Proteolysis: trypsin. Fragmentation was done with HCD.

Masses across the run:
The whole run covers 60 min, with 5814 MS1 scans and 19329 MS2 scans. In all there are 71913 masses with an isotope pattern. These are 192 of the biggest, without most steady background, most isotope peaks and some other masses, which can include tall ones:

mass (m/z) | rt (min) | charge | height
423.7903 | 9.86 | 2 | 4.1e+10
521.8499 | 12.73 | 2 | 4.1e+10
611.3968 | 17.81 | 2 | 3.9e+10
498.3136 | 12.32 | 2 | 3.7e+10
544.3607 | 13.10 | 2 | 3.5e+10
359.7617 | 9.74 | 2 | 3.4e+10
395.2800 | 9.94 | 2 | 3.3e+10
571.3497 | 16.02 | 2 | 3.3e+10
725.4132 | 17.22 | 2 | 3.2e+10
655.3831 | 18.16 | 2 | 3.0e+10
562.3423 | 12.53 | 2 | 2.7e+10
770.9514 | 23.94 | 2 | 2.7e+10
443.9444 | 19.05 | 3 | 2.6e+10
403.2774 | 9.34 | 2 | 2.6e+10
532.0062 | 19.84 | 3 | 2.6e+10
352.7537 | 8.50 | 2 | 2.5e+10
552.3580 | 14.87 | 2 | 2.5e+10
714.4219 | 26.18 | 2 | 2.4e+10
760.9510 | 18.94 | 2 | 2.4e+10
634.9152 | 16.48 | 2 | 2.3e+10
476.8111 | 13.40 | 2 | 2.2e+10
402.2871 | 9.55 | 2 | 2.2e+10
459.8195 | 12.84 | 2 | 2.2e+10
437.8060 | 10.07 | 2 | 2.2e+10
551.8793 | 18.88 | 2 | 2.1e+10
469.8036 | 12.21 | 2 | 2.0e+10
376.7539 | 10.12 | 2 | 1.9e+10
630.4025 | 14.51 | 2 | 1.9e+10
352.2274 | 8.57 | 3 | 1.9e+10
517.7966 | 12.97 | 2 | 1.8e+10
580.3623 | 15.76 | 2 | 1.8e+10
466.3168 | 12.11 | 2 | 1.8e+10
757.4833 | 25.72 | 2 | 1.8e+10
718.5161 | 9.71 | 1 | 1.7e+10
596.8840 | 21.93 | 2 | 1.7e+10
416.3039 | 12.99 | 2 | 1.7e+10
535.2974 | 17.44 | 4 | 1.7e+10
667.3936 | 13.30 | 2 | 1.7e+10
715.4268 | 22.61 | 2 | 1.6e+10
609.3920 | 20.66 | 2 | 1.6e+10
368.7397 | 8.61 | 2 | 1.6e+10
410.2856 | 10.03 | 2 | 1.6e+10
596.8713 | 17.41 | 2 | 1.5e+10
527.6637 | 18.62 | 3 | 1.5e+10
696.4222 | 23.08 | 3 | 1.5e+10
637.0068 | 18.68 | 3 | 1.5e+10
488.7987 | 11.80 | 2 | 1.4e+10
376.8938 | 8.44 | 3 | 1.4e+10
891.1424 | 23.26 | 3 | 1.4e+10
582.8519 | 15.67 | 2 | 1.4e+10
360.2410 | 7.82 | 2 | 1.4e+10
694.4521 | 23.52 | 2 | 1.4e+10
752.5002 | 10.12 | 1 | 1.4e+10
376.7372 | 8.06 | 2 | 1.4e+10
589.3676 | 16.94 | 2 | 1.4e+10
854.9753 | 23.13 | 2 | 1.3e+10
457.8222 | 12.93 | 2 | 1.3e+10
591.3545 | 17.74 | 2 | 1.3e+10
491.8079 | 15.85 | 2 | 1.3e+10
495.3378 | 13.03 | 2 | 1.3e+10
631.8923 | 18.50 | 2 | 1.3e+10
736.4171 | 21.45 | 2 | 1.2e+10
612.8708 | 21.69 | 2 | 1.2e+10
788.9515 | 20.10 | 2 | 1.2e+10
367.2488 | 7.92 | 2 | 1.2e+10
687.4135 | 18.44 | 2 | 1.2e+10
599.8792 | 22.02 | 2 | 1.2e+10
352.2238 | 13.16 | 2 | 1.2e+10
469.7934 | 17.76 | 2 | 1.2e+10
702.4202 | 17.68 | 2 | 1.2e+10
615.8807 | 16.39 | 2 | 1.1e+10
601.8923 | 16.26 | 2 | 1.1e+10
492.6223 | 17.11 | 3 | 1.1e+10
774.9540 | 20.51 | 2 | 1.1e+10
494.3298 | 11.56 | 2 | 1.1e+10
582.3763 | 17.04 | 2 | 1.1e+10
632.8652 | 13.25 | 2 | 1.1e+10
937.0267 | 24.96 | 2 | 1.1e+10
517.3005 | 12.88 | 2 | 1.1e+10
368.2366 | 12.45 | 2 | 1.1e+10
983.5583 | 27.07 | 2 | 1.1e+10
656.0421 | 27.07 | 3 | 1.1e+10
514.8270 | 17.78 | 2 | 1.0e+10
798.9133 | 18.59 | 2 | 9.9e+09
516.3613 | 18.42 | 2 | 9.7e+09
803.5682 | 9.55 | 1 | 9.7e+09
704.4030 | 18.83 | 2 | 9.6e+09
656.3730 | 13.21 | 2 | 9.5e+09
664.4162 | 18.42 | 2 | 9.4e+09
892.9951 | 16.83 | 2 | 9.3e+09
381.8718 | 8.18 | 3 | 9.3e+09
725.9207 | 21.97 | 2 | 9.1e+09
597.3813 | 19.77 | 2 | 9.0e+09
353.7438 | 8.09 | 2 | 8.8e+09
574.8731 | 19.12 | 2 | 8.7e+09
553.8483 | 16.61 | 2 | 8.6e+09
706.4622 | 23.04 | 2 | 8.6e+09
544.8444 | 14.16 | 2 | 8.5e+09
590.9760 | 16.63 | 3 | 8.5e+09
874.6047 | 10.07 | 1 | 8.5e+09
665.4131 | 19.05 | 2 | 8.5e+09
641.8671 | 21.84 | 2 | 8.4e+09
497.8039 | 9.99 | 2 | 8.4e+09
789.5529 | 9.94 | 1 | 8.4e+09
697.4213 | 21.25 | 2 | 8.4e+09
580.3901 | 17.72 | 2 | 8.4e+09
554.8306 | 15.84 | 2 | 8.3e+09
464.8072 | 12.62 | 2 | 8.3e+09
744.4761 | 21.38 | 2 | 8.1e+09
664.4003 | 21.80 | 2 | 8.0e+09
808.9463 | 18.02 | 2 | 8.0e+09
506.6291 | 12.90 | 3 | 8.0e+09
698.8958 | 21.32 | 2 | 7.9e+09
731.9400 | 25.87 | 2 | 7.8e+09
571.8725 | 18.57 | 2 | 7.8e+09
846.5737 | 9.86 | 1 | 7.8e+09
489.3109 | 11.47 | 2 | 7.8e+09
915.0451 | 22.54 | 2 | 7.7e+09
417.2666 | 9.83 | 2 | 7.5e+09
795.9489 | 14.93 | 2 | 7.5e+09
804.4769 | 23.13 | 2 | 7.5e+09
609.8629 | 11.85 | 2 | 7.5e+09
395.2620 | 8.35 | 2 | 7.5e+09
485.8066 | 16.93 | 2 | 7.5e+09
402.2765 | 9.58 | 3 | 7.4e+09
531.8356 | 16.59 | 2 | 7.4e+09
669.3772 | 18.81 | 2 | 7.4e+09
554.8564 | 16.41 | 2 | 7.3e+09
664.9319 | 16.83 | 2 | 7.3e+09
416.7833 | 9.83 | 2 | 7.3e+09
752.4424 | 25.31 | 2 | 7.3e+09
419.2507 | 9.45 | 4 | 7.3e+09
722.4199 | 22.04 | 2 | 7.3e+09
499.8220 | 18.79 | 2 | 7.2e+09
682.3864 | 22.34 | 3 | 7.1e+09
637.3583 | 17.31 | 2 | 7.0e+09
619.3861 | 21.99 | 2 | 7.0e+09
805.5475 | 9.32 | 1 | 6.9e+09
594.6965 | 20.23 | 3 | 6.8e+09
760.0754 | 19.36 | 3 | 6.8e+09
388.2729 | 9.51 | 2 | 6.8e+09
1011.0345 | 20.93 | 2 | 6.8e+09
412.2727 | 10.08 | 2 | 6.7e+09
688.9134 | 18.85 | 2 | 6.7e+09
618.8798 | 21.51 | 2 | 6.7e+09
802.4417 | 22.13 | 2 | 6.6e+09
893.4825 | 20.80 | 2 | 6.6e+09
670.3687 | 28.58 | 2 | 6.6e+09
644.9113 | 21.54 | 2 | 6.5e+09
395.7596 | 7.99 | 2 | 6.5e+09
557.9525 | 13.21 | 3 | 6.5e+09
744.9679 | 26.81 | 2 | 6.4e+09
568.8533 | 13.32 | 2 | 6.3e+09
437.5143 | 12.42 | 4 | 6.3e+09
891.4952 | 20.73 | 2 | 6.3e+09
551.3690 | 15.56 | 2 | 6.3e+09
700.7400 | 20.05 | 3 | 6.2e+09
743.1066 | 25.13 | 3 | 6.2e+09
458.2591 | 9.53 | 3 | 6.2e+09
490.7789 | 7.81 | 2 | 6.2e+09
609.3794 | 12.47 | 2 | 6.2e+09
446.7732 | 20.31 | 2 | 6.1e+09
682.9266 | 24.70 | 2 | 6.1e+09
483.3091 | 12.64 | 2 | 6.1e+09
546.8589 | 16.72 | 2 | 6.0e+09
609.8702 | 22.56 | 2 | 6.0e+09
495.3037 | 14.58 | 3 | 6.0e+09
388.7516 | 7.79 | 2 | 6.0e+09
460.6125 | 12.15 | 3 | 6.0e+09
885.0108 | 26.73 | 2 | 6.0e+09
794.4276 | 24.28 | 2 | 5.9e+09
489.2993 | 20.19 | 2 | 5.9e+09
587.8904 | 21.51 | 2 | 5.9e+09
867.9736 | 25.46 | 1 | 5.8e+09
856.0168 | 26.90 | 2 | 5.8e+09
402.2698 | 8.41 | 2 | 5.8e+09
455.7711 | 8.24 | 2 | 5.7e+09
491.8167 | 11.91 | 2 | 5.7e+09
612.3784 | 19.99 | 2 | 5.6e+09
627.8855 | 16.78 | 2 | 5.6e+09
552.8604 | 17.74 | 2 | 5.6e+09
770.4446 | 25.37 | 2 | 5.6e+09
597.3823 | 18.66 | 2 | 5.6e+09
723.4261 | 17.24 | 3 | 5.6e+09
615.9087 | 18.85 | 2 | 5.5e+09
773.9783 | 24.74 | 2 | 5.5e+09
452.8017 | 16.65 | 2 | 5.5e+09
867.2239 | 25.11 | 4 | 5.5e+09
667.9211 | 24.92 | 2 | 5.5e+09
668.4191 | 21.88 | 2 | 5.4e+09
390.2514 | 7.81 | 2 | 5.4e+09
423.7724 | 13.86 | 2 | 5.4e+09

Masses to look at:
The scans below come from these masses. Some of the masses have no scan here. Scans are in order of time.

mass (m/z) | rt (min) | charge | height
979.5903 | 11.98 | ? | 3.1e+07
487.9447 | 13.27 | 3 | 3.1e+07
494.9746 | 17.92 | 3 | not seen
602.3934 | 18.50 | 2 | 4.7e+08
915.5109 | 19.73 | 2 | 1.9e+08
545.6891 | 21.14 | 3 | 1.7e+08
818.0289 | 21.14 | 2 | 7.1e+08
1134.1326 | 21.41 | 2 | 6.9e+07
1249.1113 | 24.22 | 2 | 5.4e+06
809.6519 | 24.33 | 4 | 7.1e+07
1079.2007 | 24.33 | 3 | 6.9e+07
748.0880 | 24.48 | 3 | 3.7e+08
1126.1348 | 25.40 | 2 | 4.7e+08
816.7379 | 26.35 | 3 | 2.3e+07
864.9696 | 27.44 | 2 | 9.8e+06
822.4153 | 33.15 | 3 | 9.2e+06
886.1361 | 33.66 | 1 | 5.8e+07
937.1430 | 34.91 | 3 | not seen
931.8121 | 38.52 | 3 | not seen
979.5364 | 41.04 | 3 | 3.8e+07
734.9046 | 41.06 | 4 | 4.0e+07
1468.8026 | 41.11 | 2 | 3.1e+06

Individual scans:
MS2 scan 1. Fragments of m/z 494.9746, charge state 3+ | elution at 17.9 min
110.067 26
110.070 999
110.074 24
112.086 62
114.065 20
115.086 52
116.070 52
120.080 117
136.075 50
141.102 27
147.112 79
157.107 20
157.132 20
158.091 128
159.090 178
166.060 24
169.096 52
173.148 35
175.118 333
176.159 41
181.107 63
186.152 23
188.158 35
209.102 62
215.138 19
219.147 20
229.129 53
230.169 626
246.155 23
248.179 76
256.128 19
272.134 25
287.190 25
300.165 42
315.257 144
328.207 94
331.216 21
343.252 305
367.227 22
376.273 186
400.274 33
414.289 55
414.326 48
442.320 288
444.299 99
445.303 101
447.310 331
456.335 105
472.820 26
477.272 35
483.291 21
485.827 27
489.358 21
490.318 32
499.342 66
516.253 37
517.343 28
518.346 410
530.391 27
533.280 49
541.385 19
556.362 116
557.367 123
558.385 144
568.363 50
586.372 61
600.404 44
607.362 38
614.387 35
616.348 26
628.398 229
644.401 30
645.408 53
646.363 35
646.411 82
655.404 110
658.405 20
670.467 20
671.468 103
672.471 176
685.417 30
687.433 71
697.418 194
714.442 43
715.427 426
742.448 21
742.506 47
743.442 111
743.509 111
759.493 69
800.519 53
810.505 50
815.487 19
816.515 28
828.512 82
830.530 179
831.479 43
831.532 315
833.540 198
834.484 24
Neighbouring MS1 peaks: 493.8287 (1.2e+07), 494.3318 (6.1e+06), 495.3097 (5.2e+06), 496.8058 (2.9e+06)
Marked peaks: {"y1 +K[+229.1629]": 376.27, "y2 +A": 447.31, "y3 +A": 518.35, "y4 +H": 655.40, "y4++": 328.21, "b1 +[+229.1629]-L": 343.25, "b2 +V": 442.32, "b3 +W": 628.40, "b4 +S": 715.43, "b5 +I": 828.51, "b6++ +H": 483.29, "b4-H2O": 697.42, "b5-H2O": 810.51, "a1": 315.26, "a2": 414.33, "a3": 600.40, "a4": 687.43, "a5": 800.52, "int(HA-CO)": 181.11, "int(HA)": 209.10, "imm. H": 110.07, "imm. W": 159.09, "whole tag": 230.17}
Proposed peptide: [+229.1629]-LVWSIHAAK[+229.1629]
Est. probability: 0.99

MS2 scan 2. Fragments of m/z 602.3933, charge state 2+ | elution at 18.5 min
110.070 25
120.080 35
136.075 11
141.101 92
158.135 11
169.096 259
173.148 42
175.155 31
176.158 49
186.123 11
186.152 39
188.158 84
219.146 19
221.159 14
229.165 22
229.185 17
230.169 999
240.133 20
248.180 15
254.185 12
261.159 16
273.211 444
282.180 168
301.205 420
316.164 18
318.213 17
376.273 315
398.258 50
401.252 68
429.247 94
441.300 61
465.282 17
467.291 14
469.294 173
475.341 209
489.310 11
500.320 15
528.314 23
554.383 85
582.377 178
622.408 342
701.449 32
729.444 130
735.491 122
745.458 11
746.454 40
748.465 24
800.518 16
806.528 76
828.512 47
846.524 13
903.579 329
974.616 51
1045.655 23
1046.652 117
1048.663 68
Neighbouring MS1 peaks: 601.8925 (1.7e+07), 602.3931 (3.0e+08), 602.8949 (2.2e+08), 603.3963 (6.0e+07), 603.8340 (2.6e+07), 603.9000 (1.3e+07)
Marked peaks: {"y1 +K[+229.1629]": 376.27, "y2 +V": 475.34, "y3 +F": 622.41, "y4 +I": 735.49, "y5 +A": 806.53, "y6 +P": 903.58, "b1 +[+229.1629]-A": 301.21, "b2 +P": 398.26, "b3 +A": 469.29, "b4 +I": 582.38, "b5 +F": 729.44, "b6 +V": 828.51, "a1": 273.21, "a3": 441.30, "a4": 554.38, "a5": 701.45, "a6": 800.52, "int(PA-CO)": 141.10, "int(PA)": 169.10, "int(IF)": 261.16, "int(PAI)": 282.18, "int(PAIF)": 429.25, "int(PAIFV)": 528.31, "imm. F": 120.08, "whole tag": 230.17}
Proposed peptide: [+229.1629]-APAIFVK[+229.1629]
Est. probability: 0.99

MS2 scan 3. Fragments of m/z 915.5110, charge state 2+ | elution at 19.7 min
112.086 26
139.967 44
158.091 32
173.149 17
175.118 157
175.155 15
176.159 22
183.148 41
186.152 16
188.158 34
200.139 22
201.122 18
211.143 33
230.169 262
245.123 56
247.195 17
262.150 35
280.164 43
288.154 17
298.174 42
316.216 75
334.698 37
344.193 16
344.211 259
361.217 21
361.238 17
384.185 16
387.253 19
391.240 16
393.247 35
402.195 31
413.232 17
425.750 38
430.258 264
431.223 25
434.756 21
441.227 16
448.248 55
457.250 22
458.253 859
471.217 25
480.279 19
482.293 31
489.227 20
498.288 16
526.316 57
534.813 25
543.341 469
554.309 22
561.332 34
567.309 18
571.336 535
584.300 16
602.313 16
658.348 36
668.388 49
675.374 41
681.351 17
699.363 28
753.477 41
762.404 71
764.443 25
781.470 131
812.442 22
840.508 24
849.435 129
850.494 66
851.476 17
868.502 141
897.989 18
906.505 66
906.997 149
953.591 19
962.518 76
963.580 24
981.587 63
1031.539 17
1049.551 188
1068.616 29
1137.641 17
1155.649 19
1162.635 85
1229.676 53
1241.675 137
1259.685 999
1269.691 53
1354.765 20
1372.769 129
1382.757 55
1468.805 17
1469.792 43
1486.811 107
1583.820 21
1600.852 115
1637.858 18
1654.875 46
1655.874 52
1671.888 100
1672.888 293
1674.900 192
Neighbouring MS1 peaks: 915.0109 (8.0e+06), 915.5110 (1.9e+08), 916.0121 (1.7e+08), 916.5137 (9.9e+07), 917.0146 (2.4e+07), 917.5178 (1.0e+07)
Marked peaks: {"y1 +R": 175.12, "y2 +S": 262.15, "y3 +V": 361.22, "y4 +S": 448.25, "y5 +I": 561.33, "y6 +N": 675.37, "y7 +S": 762.40, "y8 +S": 849.44, "y9 +I": 962.52, "y10 +S": 1049.55, "y11 +I": 1162.64, "y12 +P": 1259.69, "y13 +L": 1372.77, "y14 +N": 1486.81, "b1 +[+229.1629]-N": 344.21, "b2 +N": 458.25, "b3 +L": 571.34, "b4 +P": 668.39, "b5 +I": 781.47, "b6 +S": 868.50, "b7 +I": 981.59, "b8 +S": 1068.62, "b9 +S": 1155.65, "b10 +N": 1269.69, "b12 +IS": 1469.79, "y1-NH3": 158.09, "y2-NH3": 245.12, "y3-NH3": 344.19, "y4-NH3": 431.22, "y6-NH3": 658.35, "y10-H2O": 1031.54, "y12-H2O": 1241.68, "y13-H2O": 1354.77, "y14-H2O": 1468.81, "b2-NH3": 441.23, "b3-NH3": 554.31, "b5-NH3": 764.44, "b6-H2O": 850.49, "b6-NH3": 851.48, "b7-H2O": 963.58, "b9-H2O": 1137.64, "a1": 316.22, "a2": 430.26, "a3": 543.34, "a5": 753.48, "a6": 840.51, "a7": 953.59, "prec-H2O++": 906.51, "prec-NH3++": 907.00, "int(LP-CO)": 183.15, "int(IS)": 201.12, "int(LP)": 211.14, "int(PIS-H2O)": 280.16, "int(SIS)": 288.15, "int(PIS)": 298.17, "int(ISSN)": 402.20, "int(PISIS)": 498.29, "imm. R-NH3": 112.09, "whole tag": 230.17}
Proposed peptide: [+229.1629]-NNLPISISSNISVSR
Est. probability: 0.99

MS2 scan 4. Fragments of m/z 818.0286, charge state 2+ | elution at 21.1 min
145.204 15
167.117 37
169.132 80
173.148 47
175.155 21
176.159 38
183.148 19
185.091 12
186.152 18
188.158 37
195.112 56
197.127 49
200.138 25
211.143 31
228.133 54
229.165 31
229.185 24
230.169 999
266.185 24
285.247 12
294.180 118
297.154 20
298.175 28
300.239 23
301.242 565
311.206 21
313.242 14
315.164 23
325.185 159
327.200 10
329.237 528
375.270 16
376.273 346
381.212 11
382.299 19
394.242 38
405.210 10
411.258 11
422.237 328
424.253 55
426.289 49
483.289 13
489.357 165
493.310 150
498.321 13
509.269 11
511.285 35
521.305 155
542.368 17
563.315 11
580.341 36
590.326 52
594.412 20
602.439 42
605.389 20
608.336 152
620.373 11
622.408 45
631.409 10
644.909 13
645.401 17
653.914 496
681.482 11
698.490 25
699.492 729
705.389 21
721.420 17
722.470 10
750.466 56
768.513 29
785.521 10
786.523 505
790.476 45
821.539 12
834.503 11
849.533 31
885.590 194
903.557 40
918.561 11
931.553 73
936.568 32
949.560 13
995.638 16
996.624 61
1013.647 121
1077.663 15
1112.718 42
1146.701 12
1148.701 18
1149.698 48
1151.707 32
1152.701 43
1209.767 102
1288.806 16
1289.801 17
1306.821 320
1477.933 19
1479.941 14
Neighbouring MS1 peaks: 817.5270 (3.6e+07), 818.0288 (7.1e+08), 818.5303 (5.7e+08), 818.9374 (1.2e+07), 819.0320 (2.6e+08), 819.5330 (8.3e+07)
Marked peaks: {"y1 +K[+229.1629]": 376.27, "y2 +I": 489.36, "y3 +L": 602.44, "y4 +P": 699.49, "y5 +S": 786.52, "y6 +V": 885.59, "y7 +Q": 1013.65, "y8 +V": 1112.72, "y9 +P": 1209.77, "y9++": 605.39, "y10 +P": 1306.82, "y10++": 653.91, "b1 +[+229.1629]-V": 329.24, "b2 +P": 426.29, "b4 +PV": 622.41, "b5 +Q": 750.47, "b6 +V": 849.53, "b7 +S": 936.57, "b9 +PL": 1146.70, "y4-H2O": 681.48, "y5-H2O": 768.51, "y7-H2O": 995.64, "y7-NH3": 996.62, "y7-H2O++": 498.32, "y10-H2O": 1288.81, "y10-NH3": 1289.80, "y10-H2O++": 644.91, "y10-NH3++": 645.40, "b7-H2O": 918.56, "a1": 301.24, "a4": 594.41, "a5": 722.47, "a6": 821.54, "int(PP-CO)": 167.12, "int(PV-CO)": 169.13, "int(PL-CO)": 183.15, "int(SP)": 185.09, "int(PP)": 195.11, "int(PV)": 197.13, "int(VQ-CO)": 200.14, "int(PL)": 211.14, "int(VQ)": 228.13, "int(PPV)": 294.18, "int(QVS-H2O)": 297.15, "int(SPL)": 298.18, "int(QVS)": 315.16, "int(PVQ)": 325.19, "int(VQV)": 327.20, "int(SPLI)": 411.26, "int(PPVQ)": 422.24, "int(PVQV)": 424.25, "int(PVQVS)": 511.29, "int(PPVQV)": 521.31, "int(PPVQVS)": 608.34, "whole tag": 230.17}
Proposed peptide: [+229.1629]-VPPVQVSPLIK[+229.1629]
Est. probability: 0.99

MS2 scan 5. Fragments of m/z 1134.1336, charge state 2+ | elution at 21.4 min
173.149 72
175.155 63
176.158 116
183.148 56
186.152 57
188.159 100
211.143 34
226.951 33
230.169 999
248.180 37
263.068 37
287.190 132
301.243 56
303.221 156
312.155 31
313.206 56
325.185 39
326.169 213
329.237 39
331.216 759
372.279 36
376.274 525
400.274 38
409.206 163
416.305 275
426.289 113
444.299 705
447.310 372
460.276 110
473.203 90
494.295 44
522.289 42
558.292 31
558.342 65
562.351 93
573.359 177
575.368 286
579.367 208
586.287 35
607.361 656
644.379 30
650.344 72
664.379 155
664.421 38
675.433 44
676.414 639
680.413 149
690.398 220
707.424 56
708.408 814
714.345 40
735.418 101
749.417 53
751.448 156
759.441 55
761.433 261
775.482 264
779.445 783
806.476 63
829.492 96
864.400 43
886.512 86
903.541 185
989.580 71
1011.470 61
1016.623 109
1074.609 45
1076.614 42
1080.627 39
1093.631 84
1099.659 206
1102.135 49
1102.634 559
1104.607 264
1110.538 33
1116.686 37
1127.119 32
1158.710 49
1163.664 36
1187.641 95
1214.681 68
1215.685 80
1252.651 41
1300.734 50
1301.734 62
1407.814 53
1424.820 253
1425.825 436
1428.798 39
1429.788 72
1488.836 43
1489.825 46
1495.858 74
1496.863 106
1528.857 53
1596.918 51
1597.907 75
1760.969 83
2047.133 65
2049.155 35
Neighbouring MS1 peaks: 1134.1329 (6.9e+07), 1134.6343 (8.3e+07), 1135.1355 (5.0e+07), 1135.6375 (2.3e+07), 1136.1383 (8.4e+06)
Marked peaks: {"y1 +K[+229.1629]": 376.27, "y2 +A": 447.31, "y3 +Q": 575.37, "y4 +T": 676.41, "y5 +V": 775.48, "y6 +Q": 903.54, "y7 +L": 1016.62, "y8 +M[+15.9949]": 1163.66, "b1 +[+229.1629]-T": 331.22, "b2 +I": 444.30, "b3 +Y": 607.36, "b4 +T": 708.41, "b5 +A": 779.45, "b7 +PL": 989.58, "b8 +D": 1104.61, "y3-NH3": 558.34, "y6-NH3": 886.51, "y8-CH4SO": 1099.66, "y9-CH4SO": 1214.68, "y11-CH4SO": 1424.82, "y12-CH4SO": 1495.86, "b2-H2O": 426.29, "b4-H2O": 690.40, "b5-H2O": 761.43, "b9-CH4SO": 1187.64, "b10-CH4SO": 1300.73, "a1": 303.22, "a2": 416.31, "a3": 579.37, "a4": 680.41, "a5": 751.45, "a8": 1076.61, "prec-CH4SO++": 1102.14, "int(PL-CO)": 183.15, "int(PL)": 211.14, "int(DM[+15.9949])": 263.07, "int(PLD)": 326.17, "int(PLDM[+15.9949])": 473.20, "int(PLDM[+15.9949]L)": 586.29, "int(PLDM[+15.9949]LQ)": 714.35, "whole tag": 230.17, "y9-CH4SO isotope": 1215.69, "b10-CH4SO isotope": 1301.73, "y11-CH4SO isotope": 1425.83, "y12-CH4SO isotope": 1496.86}
Proposed peptide: [+229.1629]-TIYTAPLDM[+15.9949]LQVTQAK[+229.1629]
Est. probability: 0.50
Competing matches: [+229.1629]-TIYTAPLDM[+15.9949]IQVTQAK[+229.1629] - 0.50
The I/L forms fit the peaks equally well.

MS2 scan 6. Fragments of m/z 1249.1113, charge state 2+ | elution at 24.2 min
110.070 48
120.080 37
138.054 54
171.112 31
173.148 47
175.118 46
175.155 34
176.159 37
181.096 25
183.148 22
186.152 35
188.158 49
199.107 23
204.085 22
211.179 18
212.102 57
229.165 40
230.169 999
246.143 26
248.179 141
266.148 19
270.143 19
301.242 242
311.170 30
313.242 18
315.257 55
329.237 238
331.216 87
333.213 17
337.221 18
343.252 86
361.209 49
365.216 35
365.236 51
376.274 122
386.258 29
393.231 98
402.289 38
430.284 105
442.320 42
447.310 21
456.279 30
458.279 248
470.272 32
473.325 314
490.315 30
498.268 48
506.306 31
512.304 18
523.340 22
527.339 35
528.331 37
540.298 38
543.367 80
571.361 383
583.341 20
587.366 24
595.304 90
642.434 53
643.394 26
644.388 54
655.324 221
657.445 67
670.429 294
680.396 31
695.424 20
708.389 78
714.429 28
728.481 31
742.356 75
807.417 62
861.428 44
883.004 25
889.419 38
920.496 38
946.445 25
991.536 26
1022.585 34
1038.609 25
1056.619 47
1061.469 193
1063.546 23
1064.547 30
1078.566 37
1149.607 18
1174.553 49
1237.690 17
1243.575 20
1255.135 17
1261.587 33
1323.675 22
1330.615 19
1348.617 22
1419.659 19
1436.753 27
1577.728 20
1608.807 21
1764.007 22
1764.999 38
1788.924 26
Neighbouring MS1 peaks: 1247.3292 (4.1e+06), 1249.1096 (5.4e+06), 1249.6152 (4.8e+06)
Marked peaks: {"y1 +K[+229.1629]": 376.27, "y2 +P": 473.33, "y3 +N": 587.37, "y4 +G": 644.39, "y5 +M[+31.9898]": 807.42, "y6 +I": 920.50, "y7 +A": 991.54, "y8 +S": 1078.57, "y9 +A": 1149.61, "y11 +SS": 1323.68, "y12 +L": 1436.75, "y14 +GD": 1608.81, "b1 +[+229.1629]-Y": 393.23, "b2 +F": 540.30, "b3 +D": 655.32, "b4 +S": 742.36, "b5 +F": 889.42, "b6 +G": 946.45, "b7 +D": 1061.47, "b8 +L": 1174.55, "b9 +S": 1261.59, "b10 +S": 1348.62, "b11 +A": 1419.66, "b13 +SA": 1577.73, "b9-H2O": 1243.58, "b10-H2O": 1330.62, "a1": 365.24, "a2": 512.30, "a5": 861.43, "imm. F": 120.08, "whole tag": 230.17}
Proposed peptide: [+229.1629]-YFDSFGDLSSASAIM[+31.9898]GNPK[+229.1629]
Est. probability: 0.90

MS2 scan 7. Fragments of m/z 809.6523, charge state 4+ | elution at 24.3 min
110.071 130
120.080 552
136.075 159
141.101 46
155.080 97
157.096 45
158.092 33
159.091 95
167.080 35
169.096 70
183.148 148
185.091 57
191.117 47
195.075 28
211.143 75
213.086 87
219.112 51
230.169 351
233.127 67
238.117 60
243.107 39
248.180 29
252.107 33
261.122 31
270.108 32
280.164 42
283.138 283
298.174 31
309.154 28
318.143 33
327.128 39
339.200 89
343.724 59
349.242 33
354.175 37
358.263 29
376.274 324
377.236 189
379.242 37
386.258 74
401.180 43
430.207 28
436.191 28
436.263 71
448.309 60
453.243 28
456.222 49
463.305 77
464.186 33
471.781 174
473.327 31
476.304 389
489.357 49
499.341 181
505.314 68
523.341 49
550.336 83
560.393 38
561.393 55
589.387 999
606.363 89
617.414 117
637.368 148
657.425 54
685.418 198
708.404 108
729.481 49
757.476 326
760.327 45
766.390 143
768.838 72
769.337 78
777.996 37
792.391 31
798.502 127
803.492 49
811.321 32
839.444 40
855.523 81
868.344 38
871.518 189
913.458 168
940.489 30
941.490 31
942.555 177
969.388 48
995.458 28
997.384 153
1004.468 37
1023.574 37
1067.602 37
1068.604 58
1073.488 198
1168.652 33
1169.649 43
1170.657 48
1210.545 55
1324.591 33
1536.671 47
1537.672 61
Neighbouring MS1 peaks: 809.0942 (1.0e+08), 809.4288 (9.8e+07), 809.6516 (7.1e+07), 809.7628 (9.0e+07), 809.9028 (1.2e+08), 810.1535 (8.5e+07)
Marked peaks: {"y1 +K[+229.1629]": 376.27, "y2 +E": 505.31, "y3 +T": 606.36, "y4 +C[+57.0215]": 766.39, "y5 +F": 913.46, "y6 +C[+57.0215]": 1073.49, "y7 +H": 1210.55, "y8 +N": 1324.59, "y10 +PD": 1536.67, "y10++": 768.84, "b1 +[+229.1629]-F": 377.24, "b2 +V": 476.30, "b3 +L": 589.39, "b5 +PA": 757.48, "b6 +N": 871.52, "b7 +A": 942.56, "y1-H2O": 358.26, "y10-NH3++": 760.33, "a1": 349.24, "a2": 448.31, "a3": 561.39, "a5": 729.48, "int(PA-CO)": 141.10, "int(SP-CO)": 157.10, "int(SP-H2O)": 167.08, "int(PA)": 169.10, "int(LP-CO)": 183.15, "int(SP)": 185.09, "int(AF-CO)": 191.12, "int(LP)": 211.14, "int(PD)": 213.09, "int(AF)": 219.11, "int(QN)": 243.11, "int(NH)": 252.11, "int(SPL-H2O)": 280.16, "int(PAN)": 283.14, "int(SPL)": 298.17, "int(NPD)": 327.13, "int(PLQ)": 339.20, "int(PANA)": 354.18, "int(PLQN)": 453.24, "int(PDNH)": 464.19, "imm. H": 110.07, "imm. F": 120.08, "whole tag": 230.17, "y10++ isotope": 769.34, "y10 isotope": 1537.67}
Proposed peptide: [+229.1629]-FVLPANAFASPLQNPDNHC[+57.0215]FC[+57.0215]TEK[+229.1629]
Est. probability: 0.99

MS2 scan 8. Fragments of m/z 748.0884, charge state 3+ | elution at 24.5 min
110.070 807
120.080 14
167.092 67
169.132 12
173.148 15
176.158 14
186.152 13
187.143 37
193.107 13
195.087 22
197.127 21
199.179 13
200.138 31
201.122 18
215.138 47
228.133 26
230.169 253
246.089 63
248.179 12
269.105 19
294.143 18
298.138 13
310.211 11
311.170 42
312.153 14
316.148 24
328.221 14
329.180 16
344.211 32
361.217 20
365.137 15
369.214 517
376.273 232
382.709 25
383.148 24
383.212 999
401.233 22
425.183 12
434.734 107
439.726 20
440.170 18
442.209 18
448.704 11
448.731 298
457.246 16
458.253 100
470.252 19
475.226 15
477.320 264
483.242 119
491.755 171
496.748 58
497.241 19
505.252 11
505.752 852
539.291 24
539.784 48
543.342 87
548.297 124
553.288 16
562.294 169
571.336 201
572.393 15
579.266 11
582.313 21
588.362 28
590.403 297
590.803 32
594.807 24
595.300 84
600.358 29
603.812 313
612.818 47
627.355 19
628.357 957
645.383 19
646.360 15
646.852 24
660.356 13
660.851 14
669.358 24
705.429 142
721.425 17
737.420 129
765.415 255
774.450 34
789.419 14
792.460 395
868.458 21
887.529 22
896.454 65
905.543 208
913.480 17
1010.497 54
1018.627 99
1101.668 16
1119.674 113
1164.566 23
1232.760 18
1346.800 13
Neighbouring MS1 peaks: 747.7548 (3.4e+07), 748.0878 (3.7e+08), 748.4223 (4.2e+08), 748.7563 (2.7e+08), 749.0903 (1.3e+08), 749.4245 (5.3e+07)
Marked peaks: {"y1 +K[+229.1629]": 376.27, "y2 +T": 477.32, "y3 +L": 590.40, "y4 +D": 705.43, "y5 +S": 792.46, "y6 +L": 905.54, "y7 +L": 1018.63, "y8 +T": 1119.67, "y9 +I": 1232.76, "y10 +N": 1346.80, "b1 +[+229.1629]-N": 344.21, "b2 +G": 401.23, "b3 +G": 458.25, "b4 +L": 571.34, "b5 +G": 628.36, "b6 +H": 765.42, "b6++": 383.21, "b7 +M": 896.45, "b7++": 448.73, "b8 +N": 1010.50, "b8++": 505.75, "b9++ +I": 562.29, "b10++ +T": 612.82, "b11++ +L": 669.36, "y3-H2O": 572.39, "y5-H2O": 774.45, "y6-H2O": 887.53, "y8-H2O": 1101.67, "b7-H2O++": 439.73, "b8-H2O++": 496.75, "b8-NH3++": 497.24, "b9-H2O++": 553.29, "b10-H2O++": 603.81, "b11-H2O++": 660.36, "b11-NH3++": 660.85, "a4": 543.34, "a5": 600.36, "a6": 737.42, "a7": 868.46, "int(GH-CO)": 167.09, "int(IT-CO)": 187.14, "int(GH)": 195.09, "int(IT-H2O)": 197.13, "int(NI-CO)": 200.14, "int(LS)": 201.12, "int(IT)": 215.14, "int(NI)": 228.13, "int(MN)": 246.09, "int(HM)": 269.11, "int(LSD-H2O)": 298.14, "int(ITL-H2O)": 310.21, "int(NIT-H2O)": 311.17, "int(LSD)": 316.15, "int(ITL)": 328.22, "int(NIT)": 329.18, "int(HMN)": 383.15, "int(GHMN)": 440.17, "imm. H": 110.07, "whole tag": 230.17}
Proposed peptide: [+229.1629]-NGGLGHMNITLLSDLTK[+229.1629]
Est. probability: 0.70
Competing matches: [+229.1629]-NGGLGHMNITLLSDITK[+229.1629] - 0.25
The I/L forms fit the peaks equally well.

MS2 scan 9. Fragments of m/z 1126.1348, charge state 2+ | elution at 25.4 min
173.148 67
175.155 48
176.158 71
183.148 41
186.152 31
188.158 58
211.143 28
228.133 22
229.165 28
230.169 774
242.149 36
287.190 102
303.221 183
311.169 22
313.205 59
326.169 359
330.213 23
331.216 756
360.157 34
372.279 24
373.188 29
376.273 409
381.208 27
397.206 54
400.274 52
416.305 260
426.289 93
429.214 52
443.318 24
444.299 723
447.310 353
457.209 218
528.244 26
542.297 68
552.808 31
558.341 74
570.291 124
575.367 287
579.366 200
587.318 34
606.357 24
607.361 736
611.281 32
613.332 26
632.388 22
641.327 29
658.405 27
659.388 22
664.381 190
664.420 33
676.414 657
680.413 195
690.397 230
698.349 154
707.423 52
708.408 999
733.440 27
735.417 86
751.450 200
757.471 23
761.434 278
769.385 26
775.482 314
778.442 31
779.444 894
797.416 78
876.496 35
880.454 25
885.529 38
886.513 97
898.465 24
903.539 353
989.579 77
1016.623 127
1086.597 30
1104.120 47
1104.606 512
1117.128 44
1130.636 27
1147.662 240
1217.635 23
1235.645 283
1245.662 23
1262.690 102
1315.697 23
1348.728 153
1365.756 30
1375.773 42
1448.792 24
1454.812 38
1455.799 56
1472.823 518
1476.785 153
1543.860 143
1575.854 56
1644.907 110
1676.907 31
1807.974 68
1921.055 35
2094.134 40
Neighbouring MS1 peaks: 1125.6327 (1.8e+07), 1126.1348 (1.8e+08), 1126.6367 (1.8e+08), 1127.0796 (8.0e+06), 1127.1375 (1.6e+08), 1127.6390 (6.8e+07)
Marked peaks: {"y1 +K[+229.1629]": 376.27, "y2 +A": 447.31, "y3 +Q": 575.37, "y4 +T": 676.41, "y5 +V": 775.48, "y6 +Q": 903.54, "y7 +L": 1016.62, "y8 +M": 1147.66, "y9 +D": 1262.69, "y10 +L": 1375.77, "y11 +P": 1472.82, "y12 +A": 1543.86, "y13 +T": 1644.91, "y14 +Y": 1807.97, "y15 +I": 1921.06, "b1 +[+229.1629]-T": 331.22, "b2 +I": 444.30, "b3 +Y": 607.36, "b4 +T": 708.41, "b5 +A": 779.44, "b6 +P": 876.50, "b7 +L": 989.58, "b8 +D": 1104.61, "b9 +M": 1235.65, "b10 +L": 1348.73, "b11 +Q": 1476.79, "b12 +V": 1575.85, "b13 +T": 1676.91, "y3-NH3": 558.34, "y4-H2O": 658.41, "y4-NH3": 659.39, "y5-H2O": 757.47, "y6-H2O": 885.53, "y6-NH3": 886.51, "y8-NH3": 1130.64, "y9-NH3": 1245.66, "y11-H2O": 1454.81, "y11-NH3": 1455.80, "b2-H2O": 426.29, "b4-H2O": 690.40, "b5-H2O": 761.43, "b8-H2O": 1086.60, "b9-H2O": 1217.64, "a1": 303.22, "a2": 416.31, "a3": 579.37, "a4": 680.41, "a5": 751.45, "a11": 1448.79, "prec-H2O++": 1117.13, "int(PL-CO)": 183.15, "int(PL)": 211.14, "int(QV)": 228.13, "int(LQ)": 242.15, "int(PLD)": 326.17, "int(LDM)": 360.16, "int(MLQ)": 373.19, "int(APLD)": 397.21, "int(PLDM)": 457.21, "int(PLDML)": 570.29, "int(PLDMLQ)": 698.35, "whole tag": 230.17}
Proposed peptide: [+229.1629]-TIYTAPLDMLQVTQAK[+229.1629]
Est. probability: 0.50
Competing matches: [+229.1629]-TIYTAPLDMIQVTQAK[+229.1629] - 0.50
The I/L forms fit the peaks equally well.

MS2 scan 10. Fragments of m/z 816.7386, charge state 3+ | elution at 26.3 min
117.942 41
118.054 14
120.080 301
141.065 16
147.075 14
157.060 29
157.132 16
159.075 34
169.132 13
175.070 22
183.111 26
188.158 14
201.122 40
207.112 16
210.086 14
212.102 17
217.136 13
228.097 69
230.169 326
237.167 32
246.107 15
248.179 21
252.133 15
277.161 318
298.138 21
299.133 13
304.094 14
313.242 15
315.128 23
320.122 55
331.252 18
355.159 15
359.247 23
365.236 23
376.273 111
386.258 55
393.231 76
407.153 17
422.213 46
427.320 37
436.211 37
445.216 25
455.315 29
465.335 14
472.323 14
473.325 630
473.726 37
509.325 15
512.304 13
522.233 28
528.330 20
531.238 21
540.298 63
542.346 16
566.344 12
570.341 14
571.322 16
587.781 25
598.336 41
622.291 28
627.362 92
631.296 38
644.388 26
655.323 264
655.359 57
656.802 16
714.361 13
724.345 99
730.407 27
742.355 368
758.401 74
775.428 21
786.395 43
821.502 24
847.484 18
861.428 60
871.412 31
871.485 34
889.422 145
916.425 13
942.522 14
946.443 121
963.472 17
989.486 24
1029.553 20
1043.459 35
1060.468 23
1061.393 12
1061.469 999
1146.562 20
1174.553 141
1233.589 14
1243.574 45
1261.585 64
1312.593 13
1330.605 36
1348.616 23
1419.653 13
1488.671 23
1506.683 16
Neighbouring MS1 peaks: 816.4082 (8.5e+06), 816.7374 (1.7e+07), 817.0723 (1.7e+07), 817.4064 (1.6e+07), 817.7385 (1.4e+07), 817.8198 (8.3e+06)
Marked peaks: none
Proposed peptide: no confident match

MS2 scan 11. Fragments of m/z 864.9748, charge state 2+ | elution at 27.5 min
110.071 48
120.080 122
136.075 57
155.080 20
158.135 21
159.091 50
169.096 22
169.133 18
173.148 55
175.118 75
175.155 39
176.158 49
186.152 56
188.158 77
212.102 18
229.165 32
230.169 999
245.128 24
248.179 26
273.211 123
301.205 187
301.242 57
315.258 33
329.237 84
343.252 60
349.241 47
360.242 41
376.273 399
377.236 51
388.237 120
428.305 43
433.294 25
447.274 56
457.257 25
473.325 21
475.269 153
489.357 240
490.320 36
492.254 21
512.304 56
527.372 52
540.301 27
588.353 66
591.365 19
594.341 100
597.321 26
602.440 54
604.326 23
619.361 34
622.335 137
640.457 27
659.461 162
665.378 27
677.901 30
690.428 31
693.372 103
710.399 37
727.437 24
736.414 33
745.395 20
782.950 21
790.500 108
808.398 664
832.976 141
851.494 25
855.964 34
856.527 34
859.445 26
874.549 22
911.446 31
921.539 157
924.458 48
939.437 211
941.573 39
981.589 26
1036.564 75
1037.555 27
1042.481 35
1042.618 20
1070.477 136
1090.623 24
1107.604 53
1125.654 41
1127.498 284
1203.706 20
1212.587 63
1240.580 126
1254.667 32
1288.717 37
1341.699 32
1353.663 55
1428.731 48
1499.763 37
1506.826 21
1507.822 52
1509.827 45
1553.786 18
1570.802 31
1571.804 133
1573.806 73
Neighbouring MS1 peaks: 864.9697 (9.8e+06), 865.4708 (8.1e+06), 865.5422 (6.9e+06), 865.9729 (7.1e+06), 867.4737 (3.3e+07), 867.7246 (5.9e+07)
Marked peaks: {"y1 +K[+229.1629]": 376.27, "y2 +L": 489.36, "y3 +I": 602.44, "y4 +G": 659.46, "y5 +M": 790.50, "y6 +M": 921.54, "y7 +D": 1036.56, "y8 +A": 1107.60, "y9 +F": 1254.67, "y10 +S": 1341.70, "y11 +S": 1428.73, "b1 +[+229.1629]-A": 301.21, "b2 +S": 388.24, "b3 +S": 475.27, "b4 +F": 622.34, "b5 +A": 693.37, "b6 +D": 808.40, "b7 +M": 939.44, "b8 +M": 1070.48, "b9 +G": 1127.50, "b10 +I": 1240.58, "b11 +L": 1353.66, "b3-H2O": 457.26, "b4-H2O": 604.33, "a1": 273.21, "a2": 360.24, "a3": 447.27, "a4": 594.34, "a5": 665.38, "a7": 911.45, "a8": 1042.48, "a10": 1212.59, "prec-H2O++": 855.96, "imm. F": 120.08, "whole tag": 230.17}
Proposed peptide: [+229.1629]-ASSFADMMGILK[+229.1629]
Est. probability: 0.90
Likely also present: [+229.1629]-VVVITDALSGLGK[+229.1629], charge 2, m/z 865.54; its peaks: b2 428.31, y2 433.29, b3 527.37, b4 640.46, y5 690.43, b6 856.53, y7 874.55, y9 1090.62, y10 1203.71

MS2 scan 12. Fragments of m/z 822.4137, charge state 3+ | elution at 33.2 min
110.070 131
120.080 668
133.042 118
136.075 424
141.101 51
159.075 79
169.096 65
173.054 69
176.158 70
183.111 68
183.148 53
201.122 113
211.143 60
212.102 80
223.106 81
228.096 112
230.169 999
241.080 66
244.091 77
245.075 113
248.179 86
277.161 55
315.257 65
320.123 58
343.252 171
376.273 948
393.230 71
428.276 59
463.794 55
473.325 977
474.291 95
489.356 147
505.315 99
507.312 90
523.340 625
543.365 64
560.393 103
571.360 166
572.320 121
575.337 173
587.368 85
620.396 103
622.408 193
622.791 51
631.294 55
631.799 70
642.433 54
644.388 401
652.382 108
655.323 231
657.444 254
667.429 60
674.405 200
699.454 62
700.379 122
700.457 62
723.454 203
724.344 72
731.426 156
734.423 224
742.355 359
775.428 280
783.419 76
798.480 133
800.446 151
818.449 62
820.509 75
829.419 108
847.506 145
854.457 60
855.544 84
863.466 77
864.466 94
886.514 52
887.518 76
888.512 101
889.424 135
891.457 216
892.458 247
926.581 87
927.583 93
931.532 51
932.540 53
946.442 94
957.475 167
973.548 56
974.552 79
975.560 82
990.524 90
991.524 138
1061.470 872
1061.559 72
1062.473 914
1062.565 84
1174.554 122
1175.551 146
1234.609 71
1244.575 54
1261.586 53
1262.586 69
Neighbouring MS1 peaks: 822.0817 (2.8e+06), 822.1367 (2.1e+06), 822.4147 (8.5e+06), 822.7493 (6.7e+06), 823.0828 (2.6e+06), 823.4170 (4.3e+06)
Relative to scan 6, this peptide measures about 31.99 Da lighter. The peaks in common include that scan's b6, b7, b8, b9, y1, y2, y3 and y4. Shifted by that mass: scan 6's y5 to 775.43, y6 to 888.51.
Marked peaks: {"y1 +K[+229.1629]": 376.27, "y2 +P": 473.33, "y3 +N": 587.37, "y4 +G": 644.39, "y5 +M": 775.43, "y6 +I": 888.51, "b1 +[+229.1629]-Y": 393.23, "b3 +FD": 655.32, "b4 +S": 742.36, "b5 +F": 889.42, "b6 +G": 946.44, "b7 +D": 1061.47, "b8 +L": 1174.55, "b9 +S": 1261.59, "b4-H2O": 724.34, "int(FGD)": 320.12, "imm. F": 120.08, "imm. Y": 136.08, "whole tag": 230.17, "b7 isotope": 1062.47, "b8 isotope": 1175.55, "b9 isotope": 1262.59}
Proposed peptide: [+229.1629]-YFDSFGDLSSASAIMGNPK[+229.1629]
Est. probability: 0.99

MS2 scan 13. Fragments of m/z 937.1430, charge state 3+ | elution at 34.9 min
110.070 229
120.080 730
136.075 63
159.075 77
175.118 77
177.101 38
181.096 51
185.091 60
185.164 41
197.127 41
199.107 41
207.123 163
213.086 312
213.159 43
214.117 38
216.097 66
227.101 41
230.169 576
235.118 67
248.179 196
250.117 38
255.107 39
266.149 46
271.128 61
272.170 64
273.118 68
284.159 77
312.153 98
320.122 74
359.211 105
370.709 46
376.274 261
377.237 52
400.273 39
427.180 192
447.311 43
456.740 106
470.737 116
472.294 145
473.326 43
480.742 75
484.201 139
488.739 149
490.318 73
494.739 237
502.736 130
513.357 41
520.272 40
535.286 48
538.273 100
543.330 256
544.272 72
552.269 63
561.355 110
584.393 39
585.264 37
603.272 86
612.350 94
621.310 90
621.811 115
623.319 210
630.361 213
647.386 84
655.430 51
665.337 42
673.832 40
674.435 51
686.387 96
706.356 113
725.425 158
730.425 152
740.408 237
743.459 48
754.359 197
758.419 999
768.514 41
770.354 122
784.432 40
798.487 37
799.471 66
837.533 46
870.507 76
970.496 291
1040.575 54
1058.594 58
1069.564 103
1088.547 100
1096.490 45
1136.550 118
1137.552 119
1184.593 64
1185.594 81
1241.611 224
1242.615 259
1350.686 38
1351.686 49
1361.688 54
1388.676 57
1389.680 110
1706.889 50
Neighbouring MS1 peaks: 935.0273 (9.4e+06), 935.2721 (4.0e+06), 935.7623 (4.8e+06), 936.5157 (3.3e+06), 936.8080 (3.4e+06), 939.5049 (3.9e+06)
Marked peaks: {"y1 +R": 175.12, "y2 +P": 272.17, "y9": 1136.55, "y11 +TL": 1350.69, "b3 +[+229.1629]-YTE": 623.32, "b4 +M[+15.9949]": 770.35, "b6++ +PH": 502.74, "b7++ +V": 552.27, "y4-NH3++": 266.15, "b4-CH4SO": 706.36, "imm. H": 110.07, "imm. Y": 136.08, "whole tag": 230.17, "y9 isotope": 1137.55, "y11 isotope": 1351.69}
Proposed peptide: [+229.1629]-YTEM[+15.9949]PHVIEITLPMLC[+57.0215]SYLPR at M+1
Est. probability: 0.30
Competing matches: [+229.1629]-YTEMP[+15.9949]HVIEITLPMLC[+57.0215]SYLPR at M+1 - 0.10; [+229.1629]-YTEMPH[+15.9949]VIEITLPMLC[+57.0215]SYLPR at M+1 - 0.05; something unlisted - 0.55
Too few site-determining ions to place the modification firmly.

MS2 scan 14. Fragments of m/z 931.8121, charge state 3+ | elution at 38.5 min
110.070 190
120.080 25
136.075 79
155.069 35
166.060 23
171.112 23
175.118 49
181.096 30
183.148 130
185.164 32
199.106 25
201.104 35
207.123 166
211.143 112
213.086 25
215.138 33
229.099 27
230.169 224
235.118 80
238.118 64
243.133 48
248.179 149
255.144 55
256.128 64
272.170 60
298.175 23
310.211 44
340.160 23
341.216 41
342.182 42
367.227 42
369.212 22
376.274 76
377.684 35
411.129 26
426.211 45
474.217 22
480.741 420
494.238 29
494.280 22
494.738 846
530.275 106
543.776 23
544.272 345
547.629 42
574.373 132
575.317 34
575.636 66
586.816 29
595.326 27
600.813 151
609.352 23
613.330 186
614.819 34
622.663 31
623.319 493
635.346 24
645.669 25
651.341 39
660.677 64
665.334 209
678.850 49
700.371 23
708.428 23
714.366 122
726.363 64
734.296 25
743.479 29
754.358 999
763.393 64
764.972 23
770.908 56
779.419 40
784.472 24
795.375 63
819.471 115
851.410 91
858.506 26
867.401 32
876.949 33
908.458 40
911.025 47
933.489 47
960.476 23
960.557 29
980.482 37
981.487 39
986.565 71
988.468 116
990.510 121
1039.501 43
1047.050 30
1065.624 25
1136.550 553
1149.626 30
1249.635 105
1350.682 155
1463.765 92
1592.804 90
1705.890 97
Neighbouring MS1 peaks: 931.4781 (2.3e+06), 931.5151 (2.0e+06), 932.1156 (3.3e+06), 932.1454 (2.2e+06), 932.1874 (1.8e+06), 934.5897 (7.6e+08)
Marked peaks: {"y1 +R": 175.12, "y2 +P": 272.17, "y5 +SYL": 635.35, "y6 +C[+57.0215]": 795.38, "y7 +L": 908.46, "y8 +M": 1039.50, "y9 +P": 1136.55, "y10 +L": 1249.64, "y11 +T": 1350.68, "y12 +I": 1463.77, "y13 +E": 1592.80, "y14 +I": 1705.89, "b2 +[+229.1629]-YT": 494.28, "b3 +E": 623.32, "b4 +M": 754.36, "b5 +P": 851.41, "b6 +H": 988.47, "b6++": 494.74, "b7++ +V": 544.27, "b8++ +I": 600.81, "b9++ +E": 665.33, "y2-NH3": 255.14, "b11-H2O++": 763.39, "a3": 595.33, "a4": 726.36, "a6": 960.48, "int(LP-CO)": 183.15, "int(MP-CO)": 201.10, "int(PH-CO)": 207.12, "int(LP)": 211.14, "int(IT)": 215.14, "int(MP)": 229.10, "int(PH)": 235.12, "int(IE)": 243.13, "int(LPM)": 342.18, "int(C[+57.0215]SY)": 411.13, "imm. H": 110.07, "imm. Y": 136.08, "whole tag": 230.17}
Proposed peptide: [+229.1629]-YTEMPHVIEITLPMLC[+57.0215]SYLPR at M+1
Est. probability: 0.99

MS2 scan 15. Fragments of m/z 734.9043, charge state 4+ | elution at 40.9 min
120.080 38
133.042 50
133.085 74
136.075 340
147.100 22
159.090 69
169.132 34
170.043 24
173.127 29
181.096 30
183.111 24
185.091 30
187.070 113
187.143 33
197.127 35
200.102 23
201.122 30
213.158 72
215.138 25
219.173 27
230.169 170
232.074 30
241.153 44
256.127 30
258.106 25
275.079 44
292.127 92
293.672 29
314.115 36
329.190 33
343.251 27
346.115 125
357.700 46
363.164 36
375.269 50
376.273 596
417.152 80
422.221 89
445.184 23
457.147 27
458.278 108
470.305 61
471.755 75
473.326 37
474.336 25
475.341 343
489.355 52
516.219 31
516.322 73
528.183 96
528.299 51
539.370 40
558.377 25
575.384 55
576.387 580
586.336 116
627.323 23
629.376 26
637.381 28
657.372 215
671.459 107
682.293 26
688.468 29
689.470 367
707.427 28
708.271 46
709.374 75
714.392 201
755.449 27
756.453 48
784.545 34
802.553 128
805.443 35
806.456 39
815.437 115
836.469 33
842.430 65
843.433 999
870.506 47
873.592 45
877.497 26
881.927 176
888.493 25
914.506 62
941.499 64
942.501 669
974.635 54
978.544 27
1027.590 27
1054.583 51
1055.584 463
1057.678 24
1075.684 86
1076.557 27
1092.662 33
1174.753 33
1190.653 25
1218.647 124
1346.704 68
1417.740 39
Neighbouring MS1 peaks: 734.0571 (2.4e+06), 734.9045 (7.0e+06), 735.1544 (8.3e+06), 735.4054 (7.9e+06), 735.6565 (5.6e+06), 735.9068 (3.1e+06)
Marked peaks: {"y1 +K[+229.1629]": 376.27, "y2 +V": 475.34, "y3 +T": 576.39, "y4 +L": 689.47, "y5 +I": 802.55, "y6 +A": 873.59, "y7 +T": 974.64, "y8 +T": 1075.68, "y9 +V": 1174.75, "b1 +[+229.1629]-L": 343.25, "b2 +D": 458.28, "b3 +Q": 586.34, "b4 +A": 657.37, "b5 +G": 714.39, "b6 +E": 843.43, "b7 +V": 942.50, "b8 +L": 1055.58, "b9 +Y": 1218.65, "b10 +Q": 1346.70, "b11 +A": 1417.74, "y3-H2O": 558.38, "y4-H2O": 671.46, "y5-H2O": 784.55, "y8-H2O": 1057.68, "a4": 629.38, "a6": 815.44, "a7": 914.51, "a8": 1027.59, "a9": 1190.65, "int(VT-CO)": 173.13, "int(VT-H2O)": 183.11, "int(GE)": 187.07, "int(LT-CO)": 187.14, "int(LT-H2O)": 197.13, "int(QA)": 200.10, "int(VT)": 201.12, "int(VL)": 213.16, "int(LT)": 215.14, "int(AC[+57.0215])": 232.07, "int(AGE)": 258.11, "int(C[+57.0215]N)": 275.08, "int(YQ)": 292.13, "int(AC[+57.0215]N)": 346.12, "int(YQA)": 363.16, "int(AC[+57.0215]NA)": 417.15, "int(C[+57.0215]NAV)": 445.18, "imm. C(cam)": 133.04, "imm. Y": 136.08, "whole tag": 230.17}
Proposed peptide: [+229.1629]-LDQAGEVLYQAC[+57.0215]NAVTTAILTVK[+229.1629]
Est. probability: 0.99

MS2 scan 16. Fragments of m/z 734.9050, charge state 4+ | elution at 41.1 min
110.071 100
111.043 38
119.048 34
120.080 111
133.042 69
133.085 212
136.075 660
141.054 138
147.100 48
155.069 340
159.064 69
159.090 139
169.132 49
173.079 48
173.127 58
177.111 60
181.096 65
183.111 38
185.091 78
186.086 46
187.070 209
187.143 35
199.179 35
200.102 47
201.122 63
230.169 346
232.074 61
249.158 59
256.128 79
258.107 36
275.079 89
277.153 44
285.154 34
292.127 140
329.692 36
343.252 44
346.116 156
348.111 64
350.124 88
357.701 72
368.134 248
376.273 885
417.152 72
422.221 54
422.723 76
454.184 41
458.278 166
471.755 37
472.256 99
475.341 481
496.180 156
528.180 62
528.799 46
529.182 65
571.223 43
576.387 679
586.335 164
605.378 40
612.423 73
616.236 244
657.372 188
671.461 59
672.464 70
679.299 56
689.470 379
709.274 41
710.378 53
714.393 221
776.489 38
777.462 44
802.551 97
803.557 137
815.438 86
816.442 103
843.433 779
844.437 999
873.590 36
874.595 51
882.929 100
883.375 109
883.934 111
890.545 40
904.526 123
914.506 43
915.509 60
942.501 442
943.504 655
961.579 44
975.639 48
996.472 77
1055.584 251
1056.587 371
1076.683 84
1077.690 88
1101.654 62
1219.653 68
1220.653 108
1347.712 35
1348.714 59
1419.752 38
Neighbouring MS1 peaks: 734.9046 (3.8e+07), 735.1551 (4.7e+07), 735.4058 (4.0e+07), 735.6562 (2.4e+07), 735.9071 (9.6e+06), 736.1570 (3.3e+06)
The same precursor as scan 15 and at about the same time. Shared peaks include that scan's b7, b8, y1, y2, y3, y4, y5 and y6.
Marked peaks: {"y1 +K[+229.1629]": 376.27, "y2 +V": 475.34, "y3 +T": 576.39, "y4 +L": 689.47, "y5 +I": 802.55, "y6 +A": 873.59, "b1 +[+229.1629]-L": 343.25, "b2 +D": 458.28, "b3 +Q": 586.34, "b4 +A": 657.37, "b5 +G": 714.39, "b6 +E": 843.43, "b7 +V": 942.50, "b8 +L": 1055.58, "y4-H2O": 671.46, "a6": 815.44, "a7": 914.51, "int(AGE)": 258.11, "int(NAV)": 285.15, "int(AC[+57.0215]N)": 346.12, "int(AC[+57.0215]NA)": 417.15, "imm. C(cam)": 133.04, "imm. Y": 136.08, "whole tag": 230.17}
Proposed peptide: [+229.1629]-LDQAGEVLYQAC[+57.0215]NAVTTAILTVK[+229.1629]
Est. probability: 0.99

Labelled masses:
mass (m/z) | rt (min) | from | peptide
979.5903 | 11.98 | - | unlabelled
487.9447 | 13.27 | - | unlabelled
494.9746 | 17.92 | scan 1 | [+229.1629]-LVWSIHAAK[+229.1629]
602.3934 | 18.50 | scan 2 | [+229.1629]-APAIFVK[+229.1629]
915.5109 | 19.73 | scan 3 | [+229.1629]-NNLPISISSNISVSR
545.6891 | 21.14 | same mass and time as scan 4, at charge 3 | [+229.1629]-VPPVQVSPLIK[+229.1629]
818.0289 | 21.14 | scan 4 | [+229.1629]-VPPVQVSPLIK[+229.1629]
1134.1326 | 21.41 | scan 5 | [+229.1629]-TIYTAPLDM[+15.9949]LQVTQAK[+229.1629] (I or L uncertain)
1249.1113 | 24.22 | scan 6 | [+229.1629]-YFDSFGDLSSASAIM[+31.9898]GNPK[+229.1629]
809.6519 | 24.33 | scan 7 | [+229.1629]-FVLPANAFASPLQNPDNHC[+57.0215]FC[+57.0215]TEK[+229.1629]
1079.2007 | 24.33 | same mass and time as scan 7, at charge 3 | [+229.1629]-FVLPANAFASPLQNPDNHC[+57.0215]FC[+57.0215]TEK[+229.1629]
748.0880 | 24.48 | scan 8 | [+229.1629]-NGGLGHMNITLLSDLTK[+229.1629] (I or L uncertain)
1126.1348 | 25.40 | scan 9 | [+229.1629]-TIYTAPLDMLQVTQAK[+229.1629] (I or L uncertain)
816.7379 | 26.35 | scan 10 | unlabelled
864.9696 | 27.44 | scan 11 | [+229.1629]-ASSFADMMGILK[+229.1629]
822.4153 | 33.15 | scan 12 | [+229.1629]-YFDSFGDLSSASAIMGNPK[+229.1629]
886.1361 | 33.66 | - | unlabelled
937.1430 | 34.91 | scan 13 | [+229.1629]-YTEM[+15.9949]PHVIEITLPMLC[+57.0215]SYLPR at M+1 (only a guess)
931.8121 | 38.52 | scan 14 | [+229.1629]-YTEMPHVIEITLPMLC[+57.0215]SYLPR at M+1
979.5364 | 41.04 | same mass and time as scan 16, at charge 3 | [+229.1629]-LDQAGEVLYQAC[+57.0215]NAVTTAILTVK[+229.1629]
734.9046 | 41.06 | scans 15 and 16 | [+229.1629]-LDQAGEVLYQAC[+57.0215]NAVTTAILTVK[+229.1629]
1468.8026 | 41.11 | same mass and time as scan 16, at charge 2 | [+229.1629]-LDQAGEVLYQAC[+57.0215]NAVTTAILTVK[+229.1629]